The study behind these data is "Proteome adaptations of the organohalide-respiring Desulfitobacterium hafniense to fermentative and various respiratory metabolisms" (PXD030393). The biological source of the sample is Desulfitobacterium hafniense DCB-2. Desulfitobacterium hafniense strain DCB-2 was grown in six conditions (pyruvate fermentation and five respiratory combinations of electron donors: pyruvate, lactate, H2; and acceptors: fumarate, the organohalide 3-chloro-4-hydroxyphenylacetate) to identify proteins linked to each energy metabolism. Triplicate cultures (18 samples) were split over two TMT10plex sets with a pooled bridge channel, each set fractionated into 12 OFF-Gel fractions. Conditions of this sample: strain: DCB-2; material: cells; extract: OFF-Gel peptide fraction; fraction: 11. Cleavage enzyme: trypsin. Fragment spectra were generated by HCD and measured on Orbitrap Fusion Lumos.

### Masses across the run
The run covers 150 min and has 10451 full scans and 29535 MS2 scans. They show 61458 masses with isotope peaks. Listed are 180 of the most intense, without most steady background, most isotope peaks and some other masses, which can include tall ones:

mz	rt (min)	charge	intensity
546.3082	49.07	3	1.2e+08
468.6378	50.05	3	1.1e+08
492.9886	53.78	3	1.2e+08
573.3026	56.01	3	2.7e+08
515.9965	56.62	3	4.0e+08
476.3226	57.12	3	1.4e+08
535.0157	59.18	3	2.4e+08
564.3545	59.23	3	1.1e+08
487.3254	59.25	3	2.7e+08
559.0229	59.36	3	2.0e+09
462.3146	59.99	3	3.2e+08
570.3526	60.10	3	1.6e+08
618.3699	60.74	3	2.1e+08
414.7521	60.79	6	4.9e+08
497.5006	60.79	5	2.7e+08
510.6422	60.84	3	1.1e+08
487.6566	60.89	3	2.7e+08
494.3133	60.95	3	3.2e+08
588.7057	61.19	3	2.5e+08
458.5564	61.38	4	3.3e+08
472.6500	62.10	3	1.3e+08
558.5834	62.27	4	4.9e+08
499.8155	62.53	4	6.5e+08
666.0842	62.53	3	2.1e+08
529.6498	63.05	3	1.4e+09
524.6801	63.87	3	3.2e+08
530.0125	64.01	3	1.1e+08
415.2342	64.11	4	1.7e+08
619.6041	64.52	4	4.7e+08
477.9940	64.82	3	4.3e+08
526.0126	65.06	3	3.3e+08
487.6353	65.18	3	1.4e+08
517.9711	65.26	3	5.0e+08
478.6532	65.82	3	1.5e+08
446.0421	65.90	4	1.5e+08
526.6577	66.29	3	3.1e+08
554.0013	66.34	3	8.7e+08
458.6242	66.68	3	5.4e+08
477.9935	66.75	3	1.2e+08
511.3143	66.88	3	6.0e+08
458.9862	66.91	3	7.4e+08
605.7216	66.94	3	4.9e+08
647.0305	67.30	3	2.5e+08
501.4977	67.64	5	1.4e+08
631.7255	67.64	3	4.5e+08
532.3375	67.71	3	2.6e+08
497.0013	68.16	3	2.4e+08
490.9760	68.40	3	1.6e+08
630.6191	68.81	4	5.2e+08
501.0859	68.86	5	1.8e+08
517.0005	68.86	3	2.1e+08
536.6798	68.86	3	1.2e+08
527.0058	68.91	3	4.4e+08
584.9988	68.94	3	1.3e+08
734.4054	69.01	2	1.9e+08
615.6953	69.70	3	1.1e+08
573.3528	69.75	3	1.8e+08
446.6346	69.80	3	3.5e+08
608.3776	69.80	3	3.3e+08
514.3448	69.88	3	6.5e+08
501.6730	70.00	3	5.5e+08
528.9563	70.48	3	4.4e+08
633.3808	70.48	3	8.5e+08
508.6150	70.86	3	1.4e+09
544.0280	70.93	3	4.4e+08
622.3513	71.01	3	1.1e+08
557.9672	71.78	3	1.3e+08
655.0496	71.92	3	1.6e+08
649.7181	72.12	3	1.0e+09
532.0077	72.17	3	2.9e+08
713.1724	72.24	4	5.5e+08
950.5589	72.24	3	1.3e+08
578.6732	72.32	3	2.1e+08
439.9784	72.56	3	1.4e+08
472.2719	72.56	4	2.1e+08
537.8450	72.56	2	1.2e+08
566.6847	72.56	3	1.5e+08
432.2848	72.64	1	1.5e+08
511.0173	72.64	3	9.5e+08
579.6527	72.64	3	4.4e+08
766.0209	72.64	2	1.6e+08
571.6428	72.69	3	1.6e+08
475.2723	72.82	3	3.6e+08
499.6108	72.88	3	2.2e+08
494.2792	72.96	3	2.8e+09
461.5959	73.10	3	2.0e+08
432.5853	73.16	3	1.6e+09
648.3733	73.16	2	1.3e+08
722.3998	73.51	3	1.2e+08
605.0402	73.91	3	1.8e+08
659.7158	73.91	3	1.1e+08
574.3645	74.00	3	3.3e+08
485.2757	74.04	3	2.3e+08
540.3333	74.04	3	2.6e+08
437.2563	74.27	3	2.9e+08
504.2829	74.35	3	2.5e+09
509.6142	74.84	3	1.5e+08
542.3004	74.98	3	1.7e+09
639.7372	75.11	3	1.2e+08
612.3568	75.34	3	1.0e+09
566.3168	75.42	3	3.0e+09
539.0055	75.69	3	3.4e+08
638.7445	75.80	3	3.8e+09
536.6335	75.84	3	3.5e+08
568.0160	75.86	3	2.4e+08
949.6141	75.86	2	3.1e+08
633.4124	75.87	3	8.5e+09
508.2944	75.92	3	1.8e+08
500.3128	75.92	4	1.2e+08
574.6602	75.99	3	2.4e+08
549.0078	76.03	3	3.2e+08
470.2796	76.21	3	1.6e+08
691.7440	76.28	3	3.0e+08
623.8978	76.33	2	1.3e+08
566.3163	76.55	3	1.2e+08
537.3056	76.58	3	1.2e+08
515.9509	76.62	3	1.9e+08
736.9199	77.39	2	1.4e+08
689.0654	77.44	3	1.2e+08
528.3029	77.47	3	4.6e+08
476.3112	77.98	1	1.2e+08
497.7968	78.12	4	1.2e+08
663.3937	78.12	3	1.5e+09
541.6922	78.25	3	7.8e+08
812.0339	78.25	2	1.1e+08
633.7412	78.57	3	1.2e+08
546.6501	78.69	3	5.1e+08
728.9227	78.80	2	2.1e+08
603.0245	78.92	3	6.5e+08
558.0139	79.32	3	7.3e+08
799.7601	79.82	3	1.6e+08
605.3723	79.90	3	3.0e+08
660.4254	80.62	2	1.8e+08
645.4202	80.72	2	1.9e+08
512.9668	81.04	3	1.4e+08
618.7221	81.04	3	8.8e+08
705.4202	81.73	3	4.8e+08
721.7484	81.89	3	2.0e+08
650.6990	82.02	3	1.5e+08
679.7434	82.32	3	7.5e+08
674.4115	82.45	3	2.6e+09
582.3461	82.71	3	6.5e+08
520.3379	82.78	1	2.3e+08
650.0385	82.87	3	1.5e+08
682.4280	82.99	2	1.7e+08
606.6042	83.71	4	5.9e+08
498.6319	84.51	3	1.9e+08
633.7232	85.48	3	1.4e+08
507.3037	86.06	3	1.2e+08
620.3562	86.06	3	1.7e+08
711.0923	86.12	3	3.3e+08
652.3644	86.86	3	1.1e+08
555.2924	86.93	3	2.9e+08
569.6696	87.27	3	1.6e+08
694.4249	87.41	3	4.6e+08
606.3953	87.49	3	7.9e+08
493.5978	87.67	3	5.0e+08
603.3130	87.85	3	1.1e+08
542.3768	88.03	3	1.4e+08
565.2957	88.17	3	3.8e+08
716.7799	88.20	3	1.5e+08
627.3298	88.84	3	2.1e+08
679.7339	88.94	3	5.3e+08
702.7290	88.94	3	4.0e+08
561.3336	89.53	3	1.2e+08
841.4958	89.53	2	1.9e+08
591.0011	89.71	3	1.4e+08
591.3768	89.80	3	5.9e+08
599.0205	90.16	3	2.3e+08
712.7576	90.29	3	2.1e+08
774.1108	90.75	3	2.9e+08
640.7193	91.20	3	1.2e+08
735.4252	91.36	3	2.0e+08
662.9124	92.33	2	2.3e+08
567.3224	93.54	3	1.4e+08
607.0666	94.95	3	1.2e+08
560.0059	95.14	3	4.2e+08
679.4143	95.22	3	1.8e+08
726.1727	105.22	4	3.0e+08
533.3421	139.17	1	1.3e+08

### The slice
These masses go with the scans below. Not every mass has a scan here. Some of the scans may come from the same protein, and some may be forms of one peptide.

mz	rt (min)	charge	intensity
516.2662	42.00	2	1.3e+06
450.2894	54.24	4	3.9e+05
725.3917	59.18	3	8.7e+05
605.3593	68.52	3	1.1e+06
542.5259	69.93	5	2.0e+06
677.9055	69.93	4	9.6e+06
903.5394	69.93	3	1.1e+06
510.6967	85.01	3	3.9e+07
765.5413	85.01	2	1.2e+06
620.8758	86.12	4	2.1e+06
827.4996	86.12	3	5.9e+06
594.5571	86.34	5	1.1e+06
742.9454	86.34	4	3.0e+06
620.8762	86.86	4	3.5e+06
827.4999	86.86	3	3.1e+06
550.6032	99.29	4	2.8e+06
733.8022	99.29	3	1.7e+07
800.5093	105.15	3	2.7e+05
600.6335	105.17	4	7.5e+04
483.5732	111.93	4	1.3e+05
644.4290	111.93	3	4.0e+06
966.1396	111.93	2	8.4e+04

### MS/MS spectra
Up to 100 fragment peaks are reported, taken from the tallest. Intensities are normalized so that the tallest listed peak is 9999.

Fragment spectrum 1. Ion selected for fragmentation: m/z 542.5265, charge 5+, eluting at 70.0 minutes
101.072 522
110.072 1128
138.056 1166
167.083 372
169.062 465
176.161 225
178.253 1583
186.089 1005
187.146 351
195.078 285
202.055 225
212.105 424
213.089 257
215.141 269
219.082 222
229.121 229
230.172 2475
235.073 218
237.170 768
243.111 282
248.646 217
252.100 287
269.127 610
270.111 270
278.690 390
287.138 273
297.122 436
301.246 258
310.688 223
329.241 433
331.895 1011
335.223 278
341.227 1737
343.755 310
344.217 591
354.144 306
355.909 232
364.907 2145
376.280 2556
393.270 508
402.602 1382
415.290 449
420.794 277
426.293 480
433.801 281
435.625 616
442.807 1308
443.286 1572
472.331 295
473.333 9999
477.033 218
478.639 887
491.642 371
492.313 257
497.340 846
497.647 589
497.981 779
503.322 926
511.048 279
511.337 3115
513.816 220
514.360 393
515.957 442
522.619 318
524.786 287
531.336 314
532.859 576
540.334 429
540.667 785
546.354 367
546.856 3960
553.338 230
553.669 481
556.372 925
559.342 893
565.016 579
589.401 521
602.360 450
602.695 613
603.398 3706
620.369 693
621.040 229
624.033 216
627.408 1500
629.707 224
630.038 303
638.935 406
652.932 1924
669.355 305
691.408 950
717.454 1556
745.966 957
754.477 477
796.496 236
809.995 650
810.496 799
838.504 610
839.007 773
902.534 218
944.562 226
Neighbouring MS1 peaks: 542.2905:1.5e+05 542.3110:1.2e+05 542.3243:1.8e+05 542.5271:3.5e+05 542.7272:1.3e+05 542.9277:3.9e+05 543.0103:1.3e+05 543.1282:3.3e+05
Annotation:
376.280 y(1) +K(+229.16)
473.333 y(2) +P
237.170 y(2)^2
620.369 y(3) +M(+15.99)
310.688 y(3)^2
691.408 y(4) +A
329.241 b(1) +(+229.16)-V
343.755 b(2)^2 +K(+229.16)
442.807 b(4)^2 +PT
511.337 b(5)^2 +H
341.227 b(5)^3
546.856 b(6)^2 +A
364.907 b(6)^3
603.398 b(7)^2 +L
402.602 b(7)^3
652.932 b(8)^2 +V
435.625 b(8)^3
717.454 b(9)^2 +E
478.639 b(9)^3
745.966 b(10)^2 +G
497.647 b(10)^3
809.995 b(11)^2 +Q
540.334 b(11)^3
838.504 b(12)^2 +G
559.342 b(12)^3
902.534 b(13)^2 +Q
556.372 y(3)-64
602.360 y(3)-18
278.690 y(3)-64^2
627.408 y(4)-64
433.801 b(4)-18^2
301.246 a(1)
186.089 internal GQ
187.146 internal TI-28
215.141 internal TI
219.082 internal AM(+15.99)
229.121 internal VE
243.111 internal GQG
269.127 internal GQT-18
287.138 internal GQT
101.072 immonium Q
110.072 immonium H
230.172 cleaved tag
497.981 b(10)^3 isotope
540.667 b(11)^3 isotope
810.496 b(11)^2 isotope
839.007 b(12)^2 isotope
Assignment: (+229.16)-VK(+229.16)PTHALVEGQGQTIAM(+15.99)PK(+229.16)
How sure: firm, 99%
Protein: Fumarylacetoacetate (FAA) hydrolase (Dhaf_1979, B8FRA4)

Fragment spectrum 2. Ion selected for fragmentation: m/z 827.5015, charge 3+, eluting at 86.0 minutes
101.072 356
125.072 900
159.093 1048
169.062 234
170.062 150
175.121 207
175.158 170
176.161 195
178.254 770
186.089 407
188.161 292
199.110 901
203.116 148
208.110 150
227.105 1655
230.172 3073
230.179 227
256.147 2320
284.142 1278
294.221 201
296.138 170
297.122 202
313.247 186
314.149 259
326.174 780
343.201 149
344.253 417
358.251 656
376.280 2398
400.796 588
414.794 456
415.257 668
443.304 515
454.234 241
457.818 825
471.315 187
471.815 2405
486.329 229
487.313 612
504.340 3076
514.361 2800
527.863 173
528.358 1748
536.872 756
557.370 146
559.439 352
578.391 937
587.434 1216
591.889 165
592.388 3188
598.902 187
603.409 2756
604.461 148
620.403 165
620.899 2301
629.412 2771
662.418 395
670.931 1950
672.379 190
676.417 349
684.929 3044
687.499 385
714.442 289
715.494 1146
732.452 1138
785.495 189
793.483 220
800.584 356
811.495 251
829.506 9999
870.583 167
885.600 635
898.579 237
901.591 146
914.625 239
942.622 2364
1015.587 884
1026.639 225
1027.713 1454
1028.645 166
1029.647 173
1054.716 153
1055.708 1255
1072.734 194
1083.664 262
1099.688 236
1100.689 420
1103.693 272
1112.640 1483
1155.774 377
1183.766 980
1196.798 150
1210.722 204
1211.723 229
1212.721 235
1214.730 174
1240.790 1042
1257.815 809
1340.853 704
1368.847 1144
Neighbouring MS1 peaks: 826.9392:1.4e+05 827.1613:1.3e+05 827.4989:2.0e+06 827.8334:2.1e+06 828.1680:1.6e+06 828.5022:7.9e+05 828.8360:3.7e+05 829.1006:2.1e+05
Annotation:
376.280 y(1) +K(+229.16)
504.340 y(2) +Q
603.409 y(3) +V
732.452 y(4) +E
829.506 y(5) +P
415.257 y(5)^2
1015.587 y(6) +W
1112.640 y(7) +P
587.434 b(1) +(+229.16)-K(+229.16)
294.221 b(1)^2
715.494 b(2) +Q
358.251 b(2)^2
414.794 b(3)^2 +L
885.600 b(4) +G
443.304 b(4)^2
942.622 b(5) +G
471.815 b(5)^2
1055.708 b(6) +I
528.358 b(6)^2
1183.766 b(7) +Q
592.388 b(7)^2
1240.790 b(8) +G
620.899 b(8)^2
1368.847 b(9) +Q
684.929 b(9)^2
486.329 y(2)-18
487.313 y(2)-17
714.442 y(4)-18
811.495 y(5)-18
676.417 b(9)-17^2
559.439 a(1)
687.499 a(2)
800.584 a(3)
914.625 a(5)
1027.713 a(6)
1155.774 a(7)
1340.853 a(9)
186.089 internal QG
199.110 internal PE-28
227.105 internal PE
256.147 internal PW-28
284.142 internal PW
314.149 internal QGQ
326.174 internal PEV
454.234 internal PEVQ
101.072 immonium Q
159.093 immonium W
230.172 cleaved tag
Assignment: (+229.16)-K(+229.16)QLGGIQGQPWPEVQK(+229.16)
How sure: firm, 99%
Protein: Nicotinate-nucleotide--dimethylbenzimidazole phosphoribosyltransferase (cobT, B8G2F3)

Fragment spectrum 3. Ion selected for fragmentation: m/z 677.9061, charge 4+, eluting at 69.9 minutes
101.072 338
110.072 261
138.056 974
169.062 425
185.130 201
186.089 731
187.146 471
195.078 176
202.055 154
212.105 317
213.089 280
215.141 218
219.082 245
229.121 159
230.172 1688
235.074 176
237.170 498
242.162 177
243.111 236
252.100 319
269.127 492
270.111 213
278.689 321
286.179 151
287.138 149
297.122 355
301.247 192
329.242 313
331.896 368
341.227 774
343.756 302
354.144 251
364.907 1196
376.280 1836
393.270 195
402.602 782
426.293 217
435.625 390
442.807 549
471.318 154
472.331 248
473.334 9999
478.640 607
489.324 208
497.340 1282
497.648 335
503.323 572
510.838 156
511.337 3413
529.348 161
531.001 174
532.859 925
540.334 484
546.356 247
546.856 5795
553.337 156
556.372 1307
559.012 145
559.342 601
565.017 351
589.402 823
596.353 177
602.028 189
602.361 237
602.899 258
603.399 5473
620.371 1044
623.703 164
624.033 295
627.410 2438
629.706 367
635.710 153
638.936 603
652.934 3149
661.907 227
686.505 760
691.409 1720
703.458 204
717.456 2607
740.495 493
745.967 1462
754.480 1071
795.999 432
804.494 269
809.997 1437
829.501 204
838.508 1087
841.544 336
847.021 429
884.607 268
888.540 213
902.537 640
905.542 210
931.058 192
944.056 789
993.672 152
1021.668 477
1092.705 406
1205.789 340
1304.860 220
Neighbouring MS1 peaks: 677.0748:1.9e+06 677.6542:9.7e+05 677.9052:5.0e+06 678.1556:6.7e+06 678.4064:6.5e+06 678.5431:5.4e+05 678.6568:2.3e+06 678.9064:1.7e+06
Same neutral mass as scan 1, in a different charge state and at about the same time. Recurring here: that scan's b(12)^2, b(12)^3, b(13)^2, y(1), y(2), y(2)^2, y(3) and y(4).
Annotation:
376.280 y(1) +K(+229.16)
473.334 y(2) +P
237.170 y(2)^2
620.371 y(3) +M(+15.99)
691.409 y(4) +A
804.494 y(5) +I
905.542 y(6) +T
329.242 b(1) +(+229.16)-V
686.505 b(2) +K(+229.16)
343.756 b(2)^2
884.607 b(4) +PT
442.807 b(4)^2
1021.668 b(5) +H
511.337 b(5)^2
341.227 b(5)^3
1092.705 b(6) +A
546.856 b(6)^2
364.907 b(6)^3
1205.789 b(7) +L
603.399 b(7)^2
402.602 b(7)^3
1304.860 b(8) +V
652.934 b(8)^2
435.625 b(8)^3
717.456 b(9)^2 +E
478.640 b(9)^3
745.967 b(10)^2 +G
497.648 b(10)^3
809.997 b(11)^2 +Q
540.334 b(11)^3
838.508 b(12)^2 +G
559.342 b(12)^3
902.537 b(13)^2 +Q
602.028 b(13)^3
635.710 b(14)^3 +T
556.372 y(3)-64
602.361 y(3)-18
627.410 y(4)-64
740.495 y(5)-64
841.544 y(6)-64
829.501 b(12)-18^2
944.056 b(14)-18^2
301.247 a(1)
993.672 a(5)
661.907 prec-64^4
185.130 internal AL
186.089 internal GQ
187.146 internal TI-28
215.141 internal TI
219.082 internal AM(+15.99)
229.121 internal VE
243.111 internal GQG
269.127 internal GQT-18
286.179 internal TIA
287.138 internal GQT
101.072 immonium Q
110.072 immonium H
230.172 cleaved tag
Assignment: (+229.16)-VK(+229.16)PTHALVEGQGQTIAM(+15.99)PK(+229.16)
How sure: firm, 99%
Protein: Fumarylacetoacetate (FAA) hydrolase (Dhaf_1979, B8FRA4)

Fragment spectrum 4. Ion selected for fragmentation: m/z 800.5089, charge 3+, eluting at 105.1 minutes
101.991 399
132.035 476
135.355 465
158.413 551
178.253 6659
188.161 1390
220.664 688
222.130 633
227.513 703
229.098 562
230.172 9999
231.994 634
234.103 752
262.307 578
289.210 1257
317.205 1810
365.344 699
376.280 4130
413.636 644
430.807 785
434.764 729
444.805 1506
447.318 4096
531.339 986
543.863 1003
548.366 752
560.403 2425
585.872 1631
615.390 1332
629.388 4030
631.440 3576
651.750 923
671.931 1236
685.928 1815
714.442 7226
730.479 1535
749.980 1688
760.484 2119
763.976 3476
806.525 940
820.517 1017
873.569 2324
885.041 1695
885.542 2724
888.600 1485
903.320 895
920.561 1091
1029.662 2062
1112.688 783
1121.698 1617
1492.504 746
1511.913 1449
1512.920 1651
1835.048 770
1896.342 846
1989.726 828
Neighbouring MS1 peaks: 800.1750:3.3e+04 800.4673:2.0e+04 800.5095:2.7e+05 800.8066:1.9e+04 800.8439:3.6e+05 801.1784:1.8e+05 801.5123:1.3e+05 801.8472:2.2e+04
Annotation:
376.280 y(1) +K(+229.16)
447.318 y(2) +A
560.403 y(3) +L
631.440 y(4) +A
760.484 y(5) +E
873.569 y(6) +L
1029.662 y(8) +GV
615.390 y(10)^2 +SL
1511.913 y(13) +PQG
317.205 b(1) +(+229.16)-S
531.339 b(3) +LT
888.600 b(4) +K(+229.16)
444.805 b(4)^2
585.872 b(7)^2 +PQG
629.388 b(8)^2 +S
685.928 b(9)^2 +L
714.442 b(10)^2 +G
763.976 b(11)^2 +V
820.517 b(12)^2 +L
885.041 b(13)^2 +E
920.561 b(14)^2 +A
289.210 a(1)
230.172 cleaved tag
885.542 b(13)^2 isotope
1512.920 y(13) isotope
Assignment: (+229.16)-SLTK(+229.16)PQGSLGVLEALAK(+229.16)
How sure: firm, 99%
Protein: Nicotinate-nucleotide--dimethylbenzimidazole phosphoribosyltransferase (cobT, B8G2F3)

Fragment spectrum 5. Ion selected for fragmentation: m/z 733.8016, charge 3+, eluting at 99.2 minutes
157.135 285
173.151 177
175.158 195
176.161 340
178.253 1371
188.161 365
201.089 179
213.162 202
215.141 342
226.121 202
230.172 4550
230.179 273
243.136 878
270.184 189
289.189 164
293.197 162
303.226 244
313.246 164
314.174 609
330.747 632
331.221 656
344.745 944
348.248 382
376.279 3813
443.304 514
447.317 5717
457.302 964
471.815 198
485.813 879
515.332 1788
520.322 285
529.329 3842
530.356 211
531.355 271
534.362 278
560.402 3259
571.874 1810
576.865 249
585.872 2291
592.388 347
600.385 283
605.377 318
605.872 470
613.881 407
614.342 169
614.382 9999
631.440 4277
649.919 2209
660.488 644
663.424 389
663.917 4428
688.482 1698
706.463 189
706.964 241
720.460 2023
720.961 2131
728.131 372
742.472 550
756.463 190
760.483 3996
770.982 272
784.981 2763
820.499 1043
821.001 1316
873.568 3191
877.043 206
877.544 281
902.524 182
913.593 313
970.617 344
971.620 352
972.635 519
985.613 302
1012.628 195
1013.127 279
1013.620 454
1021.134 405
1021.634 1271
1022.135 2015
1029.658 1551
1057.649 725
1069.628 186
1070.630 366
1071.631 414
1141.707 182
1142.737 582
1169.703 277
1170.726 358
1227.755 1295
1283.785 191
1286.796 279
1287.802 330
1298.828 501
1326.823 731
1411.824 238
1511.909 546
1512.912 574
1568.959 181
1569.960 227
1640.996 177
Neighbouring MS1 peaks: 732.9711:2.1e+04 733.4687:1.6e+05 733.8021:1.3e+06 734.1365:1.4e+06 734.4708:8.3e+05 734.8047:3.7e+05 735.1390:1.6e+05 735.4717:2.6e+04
Relative to scan 4, the neutral mass is about 200.12 Da lighter. Shared peaks include scan 4's y(1), y(2), y(3), y(4), y(5), y(6), y(8) and y(13). Moved by the same mass, divided by the ion's charge: scan 4's b(3) to 331.221 (b(1) here), b(4) to 688.482 (b(2) here), b(4)^2 to 344.745 (b(2)^2 here), b(7)^2 to 485.813 (b(5)^2 here), b(8)^2 to 529.329 (b(6)^2 here).
Annotation:
376.279 y(1) +K(+229.16)
447.317 y(2) +A
560.402 y(3) +L
631.440 y(4) +A
760.483 y(5) +E
873.568 y(6) +L
972.635 y(7) +V
1029.658 y(8) +G
515.332 y(8)^2
1142.737 y(9) +L
571.874 y(9)^2
1286.796 y(11) +GS
1511.909 y(13) +PQ
756.463 y(13)^2
331.221 b(1) +(+229.16)-T
688.482 b(2) +K(+229.16)
344.745 b(2)^2
913.593 b(4) +PQ
457.302 b(4)^2
970.617 b(5) +G
485.813 b(5)^2
1057.649 b(6) +S
529.329 b(6)^2
1170.726 b(7) +L
585.872 b(7)^2
1227.755 b(8) +G
614.382 b(8)^2
1326.823 b(9) +V
663.917 b(9)^2
720.460 b(10)^2 +L
1568.959 b(11) +E
784.981 b(11)^2
820.499 b(12)^2 +A
877.043 b(13)^2 +L
742.472 y(5)-18
1012.628 y(8)-17
520.322 b(6)-18^2
576.865 b(7)-18^2
605.377 b(8)-18^2
605.872 b(8)-17^2
303.226 a(1)
660.488 a(2)
1298.828 a(9)
728.131 prec-17^3
201.089 internal EA
213.162 internal VL
215.141 internal LE-28
226.121 internal PQ
243.136 internal LE
270.184 internal LGV
314.174 internal LEA
230.172 cleaved tag
720.961 b(10)^2 isotope
821.001 b(12)^2 isotope
877.544 b(13)^2 isotope
971.620 b(5) isotope
1287.802 y(11) isotope
1512.912 y(13) isotope
1569.960 b(11) isotope
Assignment: (+229.16)-TK(+229.16)PQGSLGVLEALAK(+229.16)
How sure: firm, 99%
Protein: Nicotinate-nucleotide--dimethylbenzimidazole phosphoribosyltransferase (cobT, B8G2F3)

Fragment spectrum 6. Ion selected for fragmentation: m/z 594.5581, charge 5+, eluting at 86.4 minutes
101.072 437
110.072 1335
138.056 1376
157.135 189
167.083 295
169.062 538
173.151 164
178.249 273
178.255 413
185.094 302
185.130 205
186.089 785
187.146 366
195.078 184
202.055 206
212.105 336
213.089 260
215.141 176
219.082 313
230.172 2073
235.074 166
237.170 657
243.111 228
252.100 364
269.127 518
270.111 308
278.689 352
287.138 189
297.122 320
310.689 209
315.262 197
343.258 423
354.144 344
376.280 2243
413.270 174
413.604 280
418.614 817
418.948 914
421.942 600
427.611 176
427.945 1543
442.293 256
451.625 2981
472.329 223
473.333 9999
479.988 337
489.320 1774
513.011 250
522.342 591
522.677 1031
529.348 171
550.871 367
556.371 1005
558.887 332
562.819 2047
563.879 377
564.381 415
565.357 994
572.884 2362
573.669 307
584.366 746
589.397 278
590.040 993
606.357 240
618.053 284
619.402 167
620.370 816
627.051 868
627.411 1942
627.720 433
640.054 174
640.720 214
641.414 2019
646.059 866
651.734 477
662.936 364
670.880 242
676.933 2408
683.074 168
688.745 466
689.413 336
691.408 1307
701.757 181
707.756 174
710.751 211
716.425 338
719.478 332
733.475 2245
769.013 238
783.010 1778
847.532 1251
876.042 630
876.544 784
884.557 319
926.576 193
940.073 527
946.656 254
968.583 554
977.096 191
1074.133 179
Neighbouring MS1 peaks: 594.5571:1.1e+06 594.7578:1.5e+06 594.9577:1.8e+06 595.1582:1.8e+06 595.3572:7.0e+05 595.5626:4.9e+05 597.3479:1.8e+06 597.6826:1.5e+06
Against scan 1, the neutral mass is about 260.16 Da heavier. Recurring here: scan 1's y(1), y(2), y(2)^2, y(3), y(3)^2 and y(4). Shifted by that mass, divided by the ion's charge: scan 1's b(1) to 589.397 (b(3) here), b(4)^2 to 572.884 (b(6)^2 here), b(5)^2 to 641.414 (b(7)^2 here), b(5)^3 to 427.945 (b(7)^3 here), b(6)^2 to 676.933 (b(8)^2 here).
Annotation:
376.280 y(1) +K(+229.16)
473.333 y(2) +P
237.170 y(2)^2
620.370 y(3) +M(+15.99)
310.689 y(3)^2
691.408 y(4) +A
343.258 b(1) +(+229.16)-L
589.397 b(3) +FV
946.656 b(4) +K(+229.16)
572.884 b(6)^2 +PT
641.414 b(7)^2 +H
427.945 b(7)^3
676.933 b(8)^2 +A
451.625 b(8)^3
733.475 b(9)^2 +L
489.320 b(9)^3
783.010 b(10)^2 +V
522.342 b(10)^3
847.532 b(11)^2 +E
565.357 b(11)^3
876.042 b(12)^2 +G
584.366 b(12)^3
940.073 b(13)^2 +Q
627.051 b(13)^3
968.583 b(14)^2 +G
646.059 b(14)^3
688.745 b(15)^3 +Q
556.371 y(3)-64
278.689 y(3)-64^2
627.411 y(4)-64
563.879 b(6)-18^2
1074.133 b(16)-18^2
315.262 a(1)
157.135 internal AL-28
185.130 internal AL
186.089 internal GQ
187.146 internal TI-28
215.141 internal TI
219.082 internal AM(+15.99)
243.111 internal GQG
269.127 internal GQT-18
287.138 internal GQT
101.072 immonium Q
110.072 immonium H
230.172 cleaved tag
522.677 b(10)^3 isotope
564.381 b(6)-18^2 isotope
876.544 b(12)^2 isotope
Assignment: (+229.16)-LFVK(+229.16)PTHALVEGQGQTIAM(+15.99)PK(+229.16)
How sure: firm, 99%
Protein: Fumarylacetoacetate (FAA) hydrolase (Dhaf_1979, B8FRA4)

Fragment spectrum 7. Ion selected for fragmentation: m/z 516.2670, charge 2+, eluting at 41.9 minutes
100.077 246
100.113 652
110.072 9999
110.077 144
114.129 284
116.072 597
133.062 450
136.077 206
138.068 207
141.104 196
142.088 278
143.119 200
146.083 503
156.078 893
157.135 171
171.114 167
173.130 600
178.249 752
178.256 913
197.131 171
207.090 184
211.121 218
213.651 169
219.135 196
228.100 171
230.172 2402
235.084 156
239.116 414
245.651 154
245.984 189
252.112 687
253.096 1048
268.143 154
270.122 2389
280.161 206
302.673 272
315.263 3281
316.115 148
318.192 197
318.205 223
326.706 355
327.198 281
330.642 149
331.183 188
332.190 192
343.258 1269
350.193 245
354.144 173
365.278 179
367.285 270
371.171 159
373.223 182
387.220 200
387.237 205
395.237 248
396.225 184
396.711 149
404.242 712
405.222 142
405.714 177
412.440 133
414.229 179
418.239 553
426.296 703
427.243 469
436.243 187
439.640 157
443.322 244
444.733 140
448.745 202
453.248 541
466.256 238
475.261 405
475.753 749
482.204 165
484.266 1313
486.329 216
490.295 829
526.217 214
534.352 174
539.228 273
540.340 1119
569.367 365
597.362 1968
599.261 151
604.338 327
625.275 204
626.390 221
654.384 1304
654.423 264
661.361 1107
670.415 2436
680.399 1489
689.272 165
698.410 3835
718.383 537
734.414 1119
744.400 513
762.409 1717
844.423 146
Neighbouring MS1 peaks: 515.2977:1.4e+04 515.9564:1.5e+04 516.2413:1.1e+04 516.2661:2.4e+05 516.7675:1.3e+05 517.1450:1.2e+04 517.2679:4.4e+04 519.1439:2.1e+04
Annotation:
133.062 y(1) +N
270.122 y(2) +H
371.171 y(3) +T
689.272 y(6) +M(+15.99)NG
343.258 b(1) +(+229.16)-I
490.295 b(2) +M(+15.99)
604.338 b(3) +N
661.361 b(4) +G
762.409 b(5) +T
252.112 y(2)-18
253.096 y(2)-17
354.144 y(3)-17
625.275 y(6)-64
426.296 b(2)-64
540.340 b(3)-64
597.362 b(4)-64
698.410 b(5)-64
744.400 b(5)-18
315.263 a(1)
734.414 a(5)
484.266 prec-64^2
110.072 immonium H
230.172 cleaved tag
Assignment: (+229.16)-IM(+15.99)NGTHN
How sure: firm, 99%
Protein: Nicotinate-nucleotide--dimethylbenzimidazole phosphoribosyltransferase (cobT, B8G2F3)

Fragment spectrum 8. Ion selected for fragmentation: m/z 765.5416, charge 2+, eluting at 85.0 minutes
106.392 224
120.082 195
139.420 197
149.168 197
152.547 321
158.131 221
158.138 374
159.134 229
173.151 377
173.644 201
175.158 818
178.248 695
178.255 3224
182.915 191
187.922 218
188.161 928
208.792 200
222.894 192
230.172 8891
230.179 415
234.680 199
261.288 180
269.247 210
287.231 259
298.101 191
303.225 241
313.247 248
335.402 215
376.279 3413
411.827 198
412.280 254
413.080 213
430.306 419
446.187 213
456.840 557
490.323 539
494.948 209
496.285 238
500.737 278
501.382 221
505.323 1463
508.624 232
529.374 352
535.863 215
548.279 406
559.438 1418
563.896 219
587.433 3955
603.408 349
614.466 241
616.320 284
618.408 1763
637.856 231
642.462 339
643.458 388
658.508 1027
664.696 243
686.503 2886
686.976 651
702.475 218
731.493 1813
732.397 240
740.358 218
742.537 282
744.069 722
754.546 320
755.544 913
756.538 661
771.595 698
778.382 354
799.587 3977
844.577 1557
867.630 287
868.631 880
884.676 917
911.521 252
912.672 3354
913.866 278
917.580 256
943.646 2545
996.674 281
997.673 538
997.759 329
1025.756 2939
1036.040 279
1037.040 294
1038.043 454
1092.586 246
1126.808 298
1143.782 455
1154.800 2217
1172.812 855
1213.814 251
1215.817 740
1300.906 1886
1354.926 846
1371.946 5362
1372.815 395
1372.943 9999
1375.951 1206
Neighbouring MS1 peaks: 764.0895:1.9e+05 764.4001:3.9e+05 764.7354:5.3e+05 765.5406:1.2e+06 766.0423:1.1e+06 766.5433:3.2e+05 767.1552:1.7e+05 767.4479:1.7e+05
Annotation:
376.279 y(1) +K(+229.16)
505.323 y(2) +E
618.408 y(3) +L
731.493 y(4) +L
844.577 y(5) +I
943.646 y(6) +V
587.433 b(1) +(+229.16)-K(+229.16)
686.503 b(2) +V
799.587 b(3) +I
912.672 b(4) +L
456.840 b(4)^2
1025.756 b(5) +L
1154.800 b(6) +E
559.438 a(1)
658.508 a(2)
771.595 a(3)
884.676 a(4)
997.759 a(5)
1126.808 a(6)
756.538 prec-18^2
230.172 cleaved tag
Assignment: (+229.16)-K(+229.16)VILLEK(+229.16)
How sure: tentative, 55%
Next best: (+229.16)-K(+229.16)VLLIEK(+229.16) (tentative, 40%)
Mass alone cannot separate the I and L versions.
Protein: Urocanate reductase (Dhaf_3960, B8FSI5)

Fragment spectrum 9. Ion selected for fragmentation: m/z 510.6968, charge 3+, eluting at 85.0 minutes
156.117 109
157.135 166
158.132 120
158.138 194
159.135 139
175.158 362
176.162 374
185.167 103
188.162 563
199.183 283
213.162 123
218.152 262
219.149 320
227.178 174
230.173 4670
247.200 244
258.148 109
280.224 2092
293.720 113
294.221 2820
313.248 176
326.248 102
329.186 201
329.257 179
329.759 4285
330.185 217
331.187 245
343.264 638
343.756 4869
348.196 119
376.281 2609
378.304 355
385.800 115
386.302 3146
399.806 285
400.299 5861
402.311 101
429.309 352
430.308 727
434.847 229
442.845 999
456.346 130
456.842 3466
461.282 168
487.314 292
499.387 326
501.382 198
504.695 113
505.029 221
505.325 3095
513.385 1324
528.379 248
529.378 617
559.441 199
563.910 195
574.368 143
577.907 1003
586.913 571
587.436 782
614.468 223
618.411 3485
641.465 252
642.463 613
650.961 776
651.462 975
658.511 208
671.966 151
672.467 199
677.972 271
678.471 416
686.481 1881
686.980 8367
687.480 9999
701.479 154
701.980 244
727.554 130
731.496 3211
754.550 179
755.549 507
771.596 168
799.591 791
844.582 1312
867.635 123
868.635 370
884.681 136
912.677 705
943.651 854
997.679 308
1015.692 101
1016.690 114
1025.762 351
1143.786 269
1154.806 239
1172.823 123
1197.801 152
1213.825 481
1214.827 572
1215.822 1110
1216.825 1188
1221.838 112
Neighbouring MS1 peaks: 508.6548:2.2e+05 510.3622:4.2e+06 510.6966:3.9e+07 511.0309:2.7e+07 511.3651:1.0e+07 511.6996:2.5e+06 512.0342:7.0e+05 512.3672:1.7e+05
Annotation:
376.281 y(1) +K(+229.16)
505.325 y(2) +E
618.411 y(3) +L
731.496 y(4) +L
844.582 y(5) +I
943.651 y(6) +V
587.436 b(1) +(+229.16)-K(+229.16)
294.221 b(1)^2
343.756 b(2)^2 +V
799.591 b(3) +I
400.299 b(3)^2
912.677 b(4) +L
456.842 b(4)^2
1025.762 b(5) +L
513.385 b(5)^2
1154.806 b(6) +E
577.907 b(6)^2
487.314 y(2)-18
559.441 a(1)
658.511 a(2)
771.596 a(3)
884.681 a(4)
504.695 prec-18^3
185.167 internal VI-28
199.183 internal IL-28
213.162 internal VI
227.178 internal IL
326.248 internal VIL
230.173 cleaved tag
Assignment: (+229.16)-K(+229.16)VILLEK(+229.16)
How sure: tentative, 55%
Next best: (+229.16)-K(+229.16)VLLIEK(+229.16) (tentative, 40%)
Mass alone cannot separate the I and L versions.
Protein: Urocanate reductase (Dhaf_3960, B8FSI5)

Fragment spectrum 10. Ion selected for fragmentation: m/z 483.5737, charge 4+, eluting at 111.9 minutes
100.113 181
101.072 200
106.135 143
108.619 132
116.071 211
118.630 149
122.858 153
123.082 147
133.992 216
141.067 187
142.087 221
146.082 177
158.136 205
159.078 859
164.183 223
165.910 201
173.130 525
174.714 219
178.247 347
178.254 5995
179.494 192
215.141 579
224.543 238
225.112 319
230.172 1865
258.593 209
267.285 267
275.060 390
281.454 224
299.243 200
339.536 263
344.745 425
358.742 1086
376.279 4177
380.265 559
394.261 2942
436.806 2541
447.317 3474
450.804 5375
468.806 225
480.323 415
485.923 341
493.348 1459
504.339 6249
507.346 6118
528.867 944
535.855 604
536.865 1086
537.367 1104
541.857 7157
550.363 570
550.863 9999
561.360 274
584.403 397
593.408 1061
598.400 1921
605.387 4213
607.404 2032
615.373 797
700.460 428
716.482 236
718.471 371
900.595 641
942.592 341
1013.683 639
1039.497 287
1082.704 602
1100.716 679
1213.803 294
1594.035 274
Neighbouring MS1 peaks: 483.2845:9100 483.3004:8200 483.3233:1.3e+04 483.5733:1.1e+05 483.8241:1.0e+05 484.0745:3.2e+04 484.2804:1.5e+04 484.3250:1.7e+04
Annotation:
376.279 y(1) +K(+229.16)
447.317 y(2) +A
504.339 y(3) +G
605.387 y(4) +T
718.471 y(5) +L
716.482 b(2) +(+229.16)-K(+229.16)E
358.742 b(2)^2
394.261 b(3)^2 +A
900.595 b(4) +L
450.804 b(4)^2
1013.683 b(5) +L
507.346 b(5)^2
1100.716 b(6) +S
550.863 b(6)^2
1213.803 b(7) +L
607.404 b(7)^2
700.460 y(5)-18
1082.704 b(6)-18
541.857 b(6)-18^2
598.400 b(7)-18^2
141.067 internal TG-18
159.078 internal TG
215.141 internal LT
230.172 cleaved tag
Assignment: (+229.16)-K(+229.16)EALLSLLTGAK(+229.16)
How sure: firm, 99%
Protein: Nicotinate-nucleotide--dimethylbenzimidazole phosphoribosyltransferase (cobT, B8G2F3)

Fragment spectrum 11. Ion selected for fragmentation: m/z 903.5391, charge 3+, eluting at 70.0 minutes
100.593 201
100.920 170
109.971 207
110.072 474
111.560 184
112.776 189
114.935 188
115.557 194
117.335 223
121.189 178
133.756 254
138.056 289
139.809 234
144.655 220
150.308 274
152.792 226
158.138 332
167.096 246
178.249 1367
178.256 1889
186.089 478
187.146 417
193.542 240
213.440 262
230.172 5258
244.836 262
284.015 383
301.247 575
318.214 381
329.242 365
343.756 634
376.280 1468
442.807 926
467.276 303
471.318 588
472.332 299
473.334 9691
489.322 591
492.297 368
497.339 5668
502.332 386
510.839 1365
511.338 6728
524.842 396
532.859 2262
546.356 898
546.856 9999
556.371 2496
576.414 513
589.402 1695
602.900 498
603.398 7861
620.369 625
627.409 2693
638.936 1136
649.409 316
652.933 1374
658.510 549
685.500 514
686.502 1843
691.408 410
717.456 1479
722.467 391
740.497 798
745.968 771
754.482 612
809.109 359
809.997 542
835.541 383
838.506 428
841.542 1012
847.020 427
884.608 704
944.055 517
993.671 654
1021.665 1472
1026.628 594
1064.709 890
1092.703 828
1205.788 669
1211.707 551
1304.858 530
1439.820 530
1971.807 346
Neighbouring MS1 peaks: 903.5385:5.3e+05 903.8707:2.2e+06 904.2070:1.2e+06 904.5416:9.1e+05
The same neutral mass as scan 3, in a different charge state and at about the same time. The peaks in common include scan 3's b(9)^2, b(10)^2, b(11)^2, b(12)^2, y(1), y(2), y(3) and y(4).
Annotation:
376.280 y(1) +K(+229.16)
473.334 y(2) +P
620.369 y(3) +M(+15.99)
691.408 y(4) +A
329.242 b(1) +(+229.16)-V
686.502 b(2) +K(+229.16)
343.756 b(2)^2
884.608 b(4) +PT
442.807 b(4)^2
1021.665 b(5) +H
511.338 b(5)^2
1092.703 b(6) +A
546.856 b(6)^2
1205.788 b(7) +L
603.398 b(7)^2
1304.858 b(8) +V
652.933 b(8)^2
717.456 b(9)^2 +E
745.968 b(10)^2 +G
809.997 b(11)^2 +Q
838.506 b(12)^2 +G
556.371 y(3)-64
627.409 y(4)-64
740.497 y(5)-64
841.542 y(6)-64
1026.628 y(8)-64
1211.707 y(10)-64
1439.820 y(12)-64
502.332 b(5)-18^2
944.055 b(14)-18^2
301.247 a(1)
658.510 a(2)
993.671 a(5)
1064.709 a(6)
186.089 internal GQ
110.072 immonium H
230.172 cleaved tag
Assignment: (+229.16)-VK(+229.16)PTHALVEGQGQTIAM(+15.99)PK(+229.16)
How sure: good, 95%
Protein: Fumarylacetoacetate (FAA) hydrolase (Dhaf_1979, B8FRA4)

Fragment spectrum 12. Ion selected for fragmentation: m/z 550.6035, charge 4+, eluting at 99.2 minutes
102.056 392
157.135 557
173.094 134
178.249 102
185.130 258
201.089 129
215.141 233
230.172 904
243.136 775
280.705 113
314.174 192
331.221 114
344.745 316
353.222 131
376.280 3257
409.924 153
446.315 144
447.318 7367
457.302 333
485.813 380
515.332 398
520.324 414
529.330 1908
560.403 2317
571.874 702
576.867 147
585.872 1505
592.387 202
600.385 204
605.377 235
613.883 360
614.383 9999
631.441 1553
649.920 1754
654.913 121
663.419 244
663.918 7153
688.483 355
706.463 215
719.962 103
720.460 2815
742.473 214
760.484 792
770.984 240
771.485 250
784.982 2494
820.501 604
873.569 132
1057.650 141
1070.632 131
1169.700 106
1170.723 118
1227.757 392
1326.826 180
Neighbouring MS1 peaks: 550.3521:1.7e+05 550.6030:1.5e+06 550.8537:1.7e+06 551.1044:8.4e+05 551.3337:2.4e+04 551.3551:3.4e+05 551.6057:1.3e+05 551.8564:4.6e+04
Same neutral mass as scan 5, at another charge and at about the same time. Shared peaks include scan 5's y(1), y(2), y(3), y(4), y(5), y(6), y(8)^2 and y(9)^2.
Annotation:
376.280 y(1) +K(+229.16)
447.318 y(2) +A
560.403 y(3) +L
280.705 y(3)^2
631.441 y(4) +A
760.484 y(5) +E
873.569 y(6) +L
515.332 y(8)^2 +GV
571.874 y(9)^2 +L
331.221 b(1) +(+229.16)-T
688.483 b(2) +K(+229.16)
344.745 b(2)^2
457.302 b(4)^2 +PQ
485.813 b(5)^2 +G
1057.650 b(6) +S
529.330 b(6)^2
585.872 b(7)^2 +L
1227.757 b(8) +G
614.383 b(8)^2
1326.826 b(9) +V
663.918 b(9)^2
720.460 b(10)^2 +L
784.982 b(11)^2 +E
820.501 b(12)^2 +A
742.473 y(5)-18
520.324 b(6)-18^2
576.867 b(7)-18^2
605.377 b(8)-18^2
654.913 b(9)-18^2
157.135 internal AL-28
173.094 internal EA-28
185.130 internal AL
201.089 internal EA
215.141 internal LE-28
243.136 internal LE
314.174 internal LEA
102.056 immonium E
230.172 cleaved tag
Assignment: (+229.16)-TK(+229.16)PQGSLGVLEALAK(+229.16)
How sure: firm, 99%
Protein: Nicotinate-nucleotide--dimethylbenzimidazole phosphoribosyltransferase (cobT, B8G2F3)

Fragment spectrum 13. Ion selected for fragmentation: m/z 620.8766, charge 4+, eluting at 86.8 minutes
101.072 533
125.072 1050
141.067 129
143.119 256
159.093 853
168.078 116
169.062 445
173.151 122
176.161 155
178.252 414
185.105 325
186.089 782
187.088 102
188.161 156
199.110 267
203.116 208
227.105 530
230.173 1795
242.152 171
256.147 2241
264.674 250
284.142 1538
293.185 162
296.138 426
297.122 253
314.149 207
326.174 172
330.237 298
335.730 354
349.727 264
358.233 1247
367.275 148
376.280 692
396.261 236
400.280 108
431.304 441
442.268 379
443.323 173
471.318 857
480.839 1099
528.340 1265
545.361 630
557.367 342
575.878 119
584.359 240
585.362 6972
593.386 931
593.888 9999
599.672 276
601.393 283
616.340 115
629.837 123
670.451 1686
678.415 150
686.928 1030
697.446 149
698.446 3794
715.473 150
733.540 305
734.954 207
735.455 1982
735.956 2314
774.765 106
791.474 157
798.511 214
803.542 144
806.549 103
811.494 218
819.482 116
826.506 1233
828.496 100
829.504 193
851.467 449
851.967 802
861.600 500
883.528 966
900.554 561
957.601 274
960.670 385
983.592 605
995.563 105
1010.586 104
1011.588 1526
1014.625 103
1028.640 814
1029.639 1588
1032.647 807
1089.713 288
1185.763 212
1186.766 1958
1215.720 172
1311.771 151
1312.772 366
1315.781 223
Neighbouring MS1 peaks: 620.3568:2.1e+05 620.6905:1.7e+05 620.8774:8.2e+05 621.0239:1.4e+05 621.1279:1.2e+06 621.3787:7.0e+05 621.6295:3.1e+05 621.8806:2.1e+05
Annotation:
376.280 y(1) +K(+229.16)
733.540 y(2) +K(+229.16)
367.275 y(2)^2
861.600 y(3) +Q
431.304 y(3)^2
960.670 y(4) +V
480.839 y(4)^2
1089.713 y(5) +E
545.361 y(5)^2
1186.766 y(6) +P
593.888 y(6)^2
396.261 y(6)^3
686.928 y(7)^2 +W
735.455 y(8)^2 +P
358.233 b(1) +(+229.16)-Q
471.318 b(2) +L
528.340 b(3) +G
585.362 b(4) +G
698.446 b(5) +I
826.506 b(6) +Q
883.528 b(7) +G
1011.588 b(8) +Q
678.415 y(7)-17^2
819.482 y(10)-17^2
330.237 a(1)
443.323 a(2)
557.367 a(4)
670.451 a(5)
798.511 a(6)
983.592 a(8)
186.089 internal QG
199.110 internal PE-28
227.105 internal PE
242.152 internal IQ
256.147 internal PW-28
284.142 internal PW
314.149 internal QGQ
326.174 internal PEV
811.494 internal PEVQK(+229.16)
101.072 immonium Q
159.093 immonium W
230.173 cleaved tag
735.956 y(8)^2 isotope
Assignment: (+229.16)-QLGGIQGQPWPEVQK(+229.16)K(+229.16)
How sure: firm, 99%
Protein: Nicotinate-nucleotide--dimethylbenzimidazole phosphoribosyltransferase (cobT, B8G2F3)

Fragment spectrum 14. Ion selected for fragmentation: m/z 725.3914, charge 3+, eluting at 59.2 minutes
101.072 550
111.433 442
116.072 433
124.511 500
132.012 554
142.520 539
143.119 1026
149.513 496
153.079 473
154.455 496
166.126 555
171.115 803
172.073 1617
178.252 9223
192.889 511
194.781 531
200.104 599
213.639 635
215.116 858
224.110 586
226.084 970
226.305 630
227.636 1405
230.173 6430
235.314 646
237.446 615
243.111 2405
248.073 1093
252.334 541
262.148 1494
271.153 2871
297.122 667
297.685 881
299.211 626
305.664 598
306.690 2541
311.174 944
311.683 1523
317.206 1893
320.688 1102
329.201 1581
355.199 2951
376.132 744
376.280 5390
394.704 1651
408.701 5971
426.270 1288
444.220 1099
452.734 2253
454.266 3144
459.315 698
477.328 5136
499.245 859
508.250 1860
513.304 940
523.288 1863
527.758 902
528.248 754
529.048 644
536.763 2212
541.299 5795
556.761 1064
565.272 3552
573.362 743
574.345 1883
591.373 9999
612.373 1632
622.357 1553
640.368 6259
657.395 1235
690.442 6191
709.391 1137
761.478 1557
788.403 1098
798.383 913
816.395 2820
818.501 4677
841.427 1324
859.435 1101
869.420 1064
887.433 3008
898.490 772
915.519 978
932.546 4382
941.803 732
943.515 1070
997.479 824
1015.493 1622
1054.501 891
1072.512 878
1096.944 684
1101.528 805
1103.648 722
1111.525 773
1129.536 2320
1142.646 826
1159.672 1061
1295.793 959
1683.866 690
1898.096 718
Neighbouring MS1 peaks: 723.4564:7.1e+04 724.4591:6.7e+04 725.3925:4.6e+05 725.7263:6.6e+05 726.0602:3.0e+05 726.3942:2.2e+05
Annotation: nothing assigned
Assignment: no peptide assigned

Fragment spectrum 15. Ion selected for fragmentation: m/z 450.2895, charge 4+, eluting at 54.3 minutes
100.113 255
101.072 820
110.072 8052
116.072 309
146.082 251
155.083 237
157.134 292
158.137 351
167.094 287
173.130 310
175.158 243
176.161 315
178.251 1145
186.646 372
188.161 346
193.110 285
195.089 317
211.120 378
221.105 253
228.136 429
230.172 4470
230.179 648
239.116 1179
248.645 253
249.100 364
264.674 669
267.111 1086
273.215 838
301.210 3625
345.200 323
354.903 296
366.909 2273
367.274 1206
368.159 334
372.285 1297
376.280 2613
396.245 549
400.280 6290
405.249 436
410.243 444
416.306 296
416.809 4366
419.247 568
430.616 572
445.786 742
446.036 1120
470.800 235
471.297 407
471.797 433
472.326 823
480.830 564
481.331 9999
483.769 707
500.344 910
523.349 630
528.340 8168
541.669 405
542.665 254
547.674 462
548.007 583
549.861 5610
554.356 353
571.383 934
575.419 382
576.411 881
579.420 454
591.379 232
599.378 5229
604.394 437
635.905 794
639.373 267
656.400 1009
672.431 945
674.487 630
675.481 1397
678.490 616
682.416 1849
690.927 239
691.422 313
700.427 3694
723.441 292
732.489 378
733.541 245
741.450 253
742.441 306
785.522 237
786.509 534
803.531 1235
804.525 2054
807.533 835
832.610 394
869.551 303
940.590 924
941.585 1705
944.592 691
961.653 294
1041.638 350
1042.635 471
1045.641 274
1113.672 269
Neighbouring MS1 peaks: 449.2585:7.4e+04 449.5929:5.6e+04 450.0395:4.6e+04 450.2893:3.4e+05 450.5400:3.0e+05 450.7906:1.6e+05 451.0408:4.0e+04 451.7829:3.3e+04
Annotation:
376.280 y(1) +K(+229.16)
733.541 y(2) +K(+229.16)
367.274 y(2)^2
832.610 y(3) +V
416.809 y(3)^2
961.653 y(4) +E
481.331 y(4)^2
549.861 y(5)^2 +H
366.909 y(5)^3
635.905 y(7)^2 +AT
301.210 b(1) +(+229.16)-A
400.280 b(2) +V
528.340 b(3) +Q
599.378 b(4) +A
700.427 b(5) +T
419.247 b(6)^2 +H
483.769 b(7)^2 +E
472.326 y(4)-18^2
591.379 y(6)-18^2
690.927 y(8)-18^2
691.422 y(8)-17^2
682.416 b(5)-18
410.243 b(6)-18^2
273.215 a(1)
372.285 a(2)
500.344 a(3)
571.383 a(4)
672.431 a(5)
445.786 prec-18^4
446.036 prec-17^4
211.120 internal TH-28
221.105 internal TH-18
228.136 internal VQ
239.116 internal TH
249.100 internal HE-18
267.111 internal HE
368.159 internal THE
723.441 internal HEVK(+229.16)
101.072 immonium Q
110.072 immonium H
230.172 cleaved tag
Assignment: (+229.16)-AVQATHEVK(+229.16)K(+229.16)
How sure: firm, 99%
Protein: Orotidine 5'-phosphate decarboxylase (pyrF, B8FT07)

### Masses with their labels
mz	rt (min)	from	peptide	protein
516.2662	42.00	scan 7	(+229.16)-IM(+15.99)NGTHN	cobT
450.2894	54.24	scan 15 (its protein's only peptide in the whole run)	(+229.16)-AVQATHEVK(+229.16)K(+229.16)	pyrF (rests on one peptide)
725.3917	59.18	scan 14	not assigned	-
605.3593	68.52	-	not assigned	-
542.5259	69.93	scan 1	(+229.16)-VK(+229.16)PTHALVEGQGQTIAM(+15.99)PK(+229.16)	Fumarylacetoacetate (FAA) hydrolase (B8FRA4)
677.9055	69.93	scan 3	(+229.16)-VK(+229.16)PTHALVEGQGQTIAM(+15.99)PK(+229.16)	Fumarylacetoacetate (FAA) hydrolase (B8FRA4)
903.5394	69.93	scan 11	(+229.16)-VK(+229.16)PTHALVEGQGQTIAM(+15.99)PK(+229.16)	Fumarylacetoacetate (FAA) hydrolase (B8FRA4)
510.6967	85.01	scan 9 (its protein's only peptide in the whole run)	(+229.16)-K(+229.16)VILLEK(+229.16) (I or L uncertain)	Urocanate reductase (B8FSI5) (rests on one peptide)
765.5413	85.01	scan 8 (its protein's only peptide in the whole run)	(+229.16)-K(+229.16)VILLEK(+229.16) (I or L uncertain)	Urocanate reductase (B8FSI5) (rests on one peptide)
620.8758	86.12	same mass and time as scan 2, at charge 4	(+229.16)-K(+229.16)QLGGIQGQPWPEVQK(+229.16)	cobT
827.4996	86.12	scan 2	(+229.16)-K(+229.16)QLGGIQGQPWPEVQK(+229.16)	cobT
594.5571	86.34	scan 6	(+229.16)-LFVK(+229.16)PTHALVEGQGQTIAM(+15.99)PK(+229.16)	Fumarylacetoacetate (FAA) hydrolase (B8FRA4)
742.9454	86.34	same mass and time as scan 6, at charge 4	(+229.16)-LFVK(+229.16)PTHALVEGQGQTIAM(+15.99)PK(+229.16)	Fumarylacetoacetate (FAA) hydrolase (B8FRA4)
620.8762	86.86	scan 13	(+229.16)-QLGGIQGQPWPEVQK(+229.16)K(+229.16)	cobT
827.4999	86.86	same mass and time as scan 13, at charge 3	(+229.16)-QLGGIQGQPWPEVQK(+229.16)K(+229.16)	cobT
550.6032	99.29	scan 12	(+229.16)-TK(+229.16)PQGSLGVLEALAK(+229.16)	cobT
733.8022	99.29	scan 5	(+229.16)-TK(+229.16)PQGSLGVLEALAK(+229.16)	cobT
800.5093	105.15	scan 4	(+229.16)-SLTK(+229.16)PQGSLGVLEALAK(+229.16)	cobT
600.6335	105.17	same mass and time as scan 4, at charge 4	(+229.16)-SLTK(+229.16)PQGSLGVLEALAK(+229.16)	cobT
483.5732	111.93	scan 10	(+229.16)-K(+229.16)EALLSLLTGAK(+229.16)	cobT
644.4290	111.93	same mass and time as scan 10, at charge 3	(+229.16)-K(+229.16)EALLSLLTGAK(+229.16)	cobT
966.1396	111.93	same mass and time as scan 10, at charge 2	(+229.16)-K(+229.16)EALLSLLTGAK(+229.16)	cobT

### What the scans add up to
- Scans 1, 3, 6 and 11: 2 peptides of Fumarylacetoacetate (FAA) hydrolase (Dhaf_1979, B8FRA4). These scans cover residues 29-49 of its 205 residues.
- Scans 2, 4, 5, 7, 10, 12 and 13: 6 peptides of Nicotinate-nucleotide--dimethylbenzimidazole phosphoribosyltransferase (cobT, B8G2F3). These scans cover residues 46-78, 148-154 and 164-175 of its 368 residues.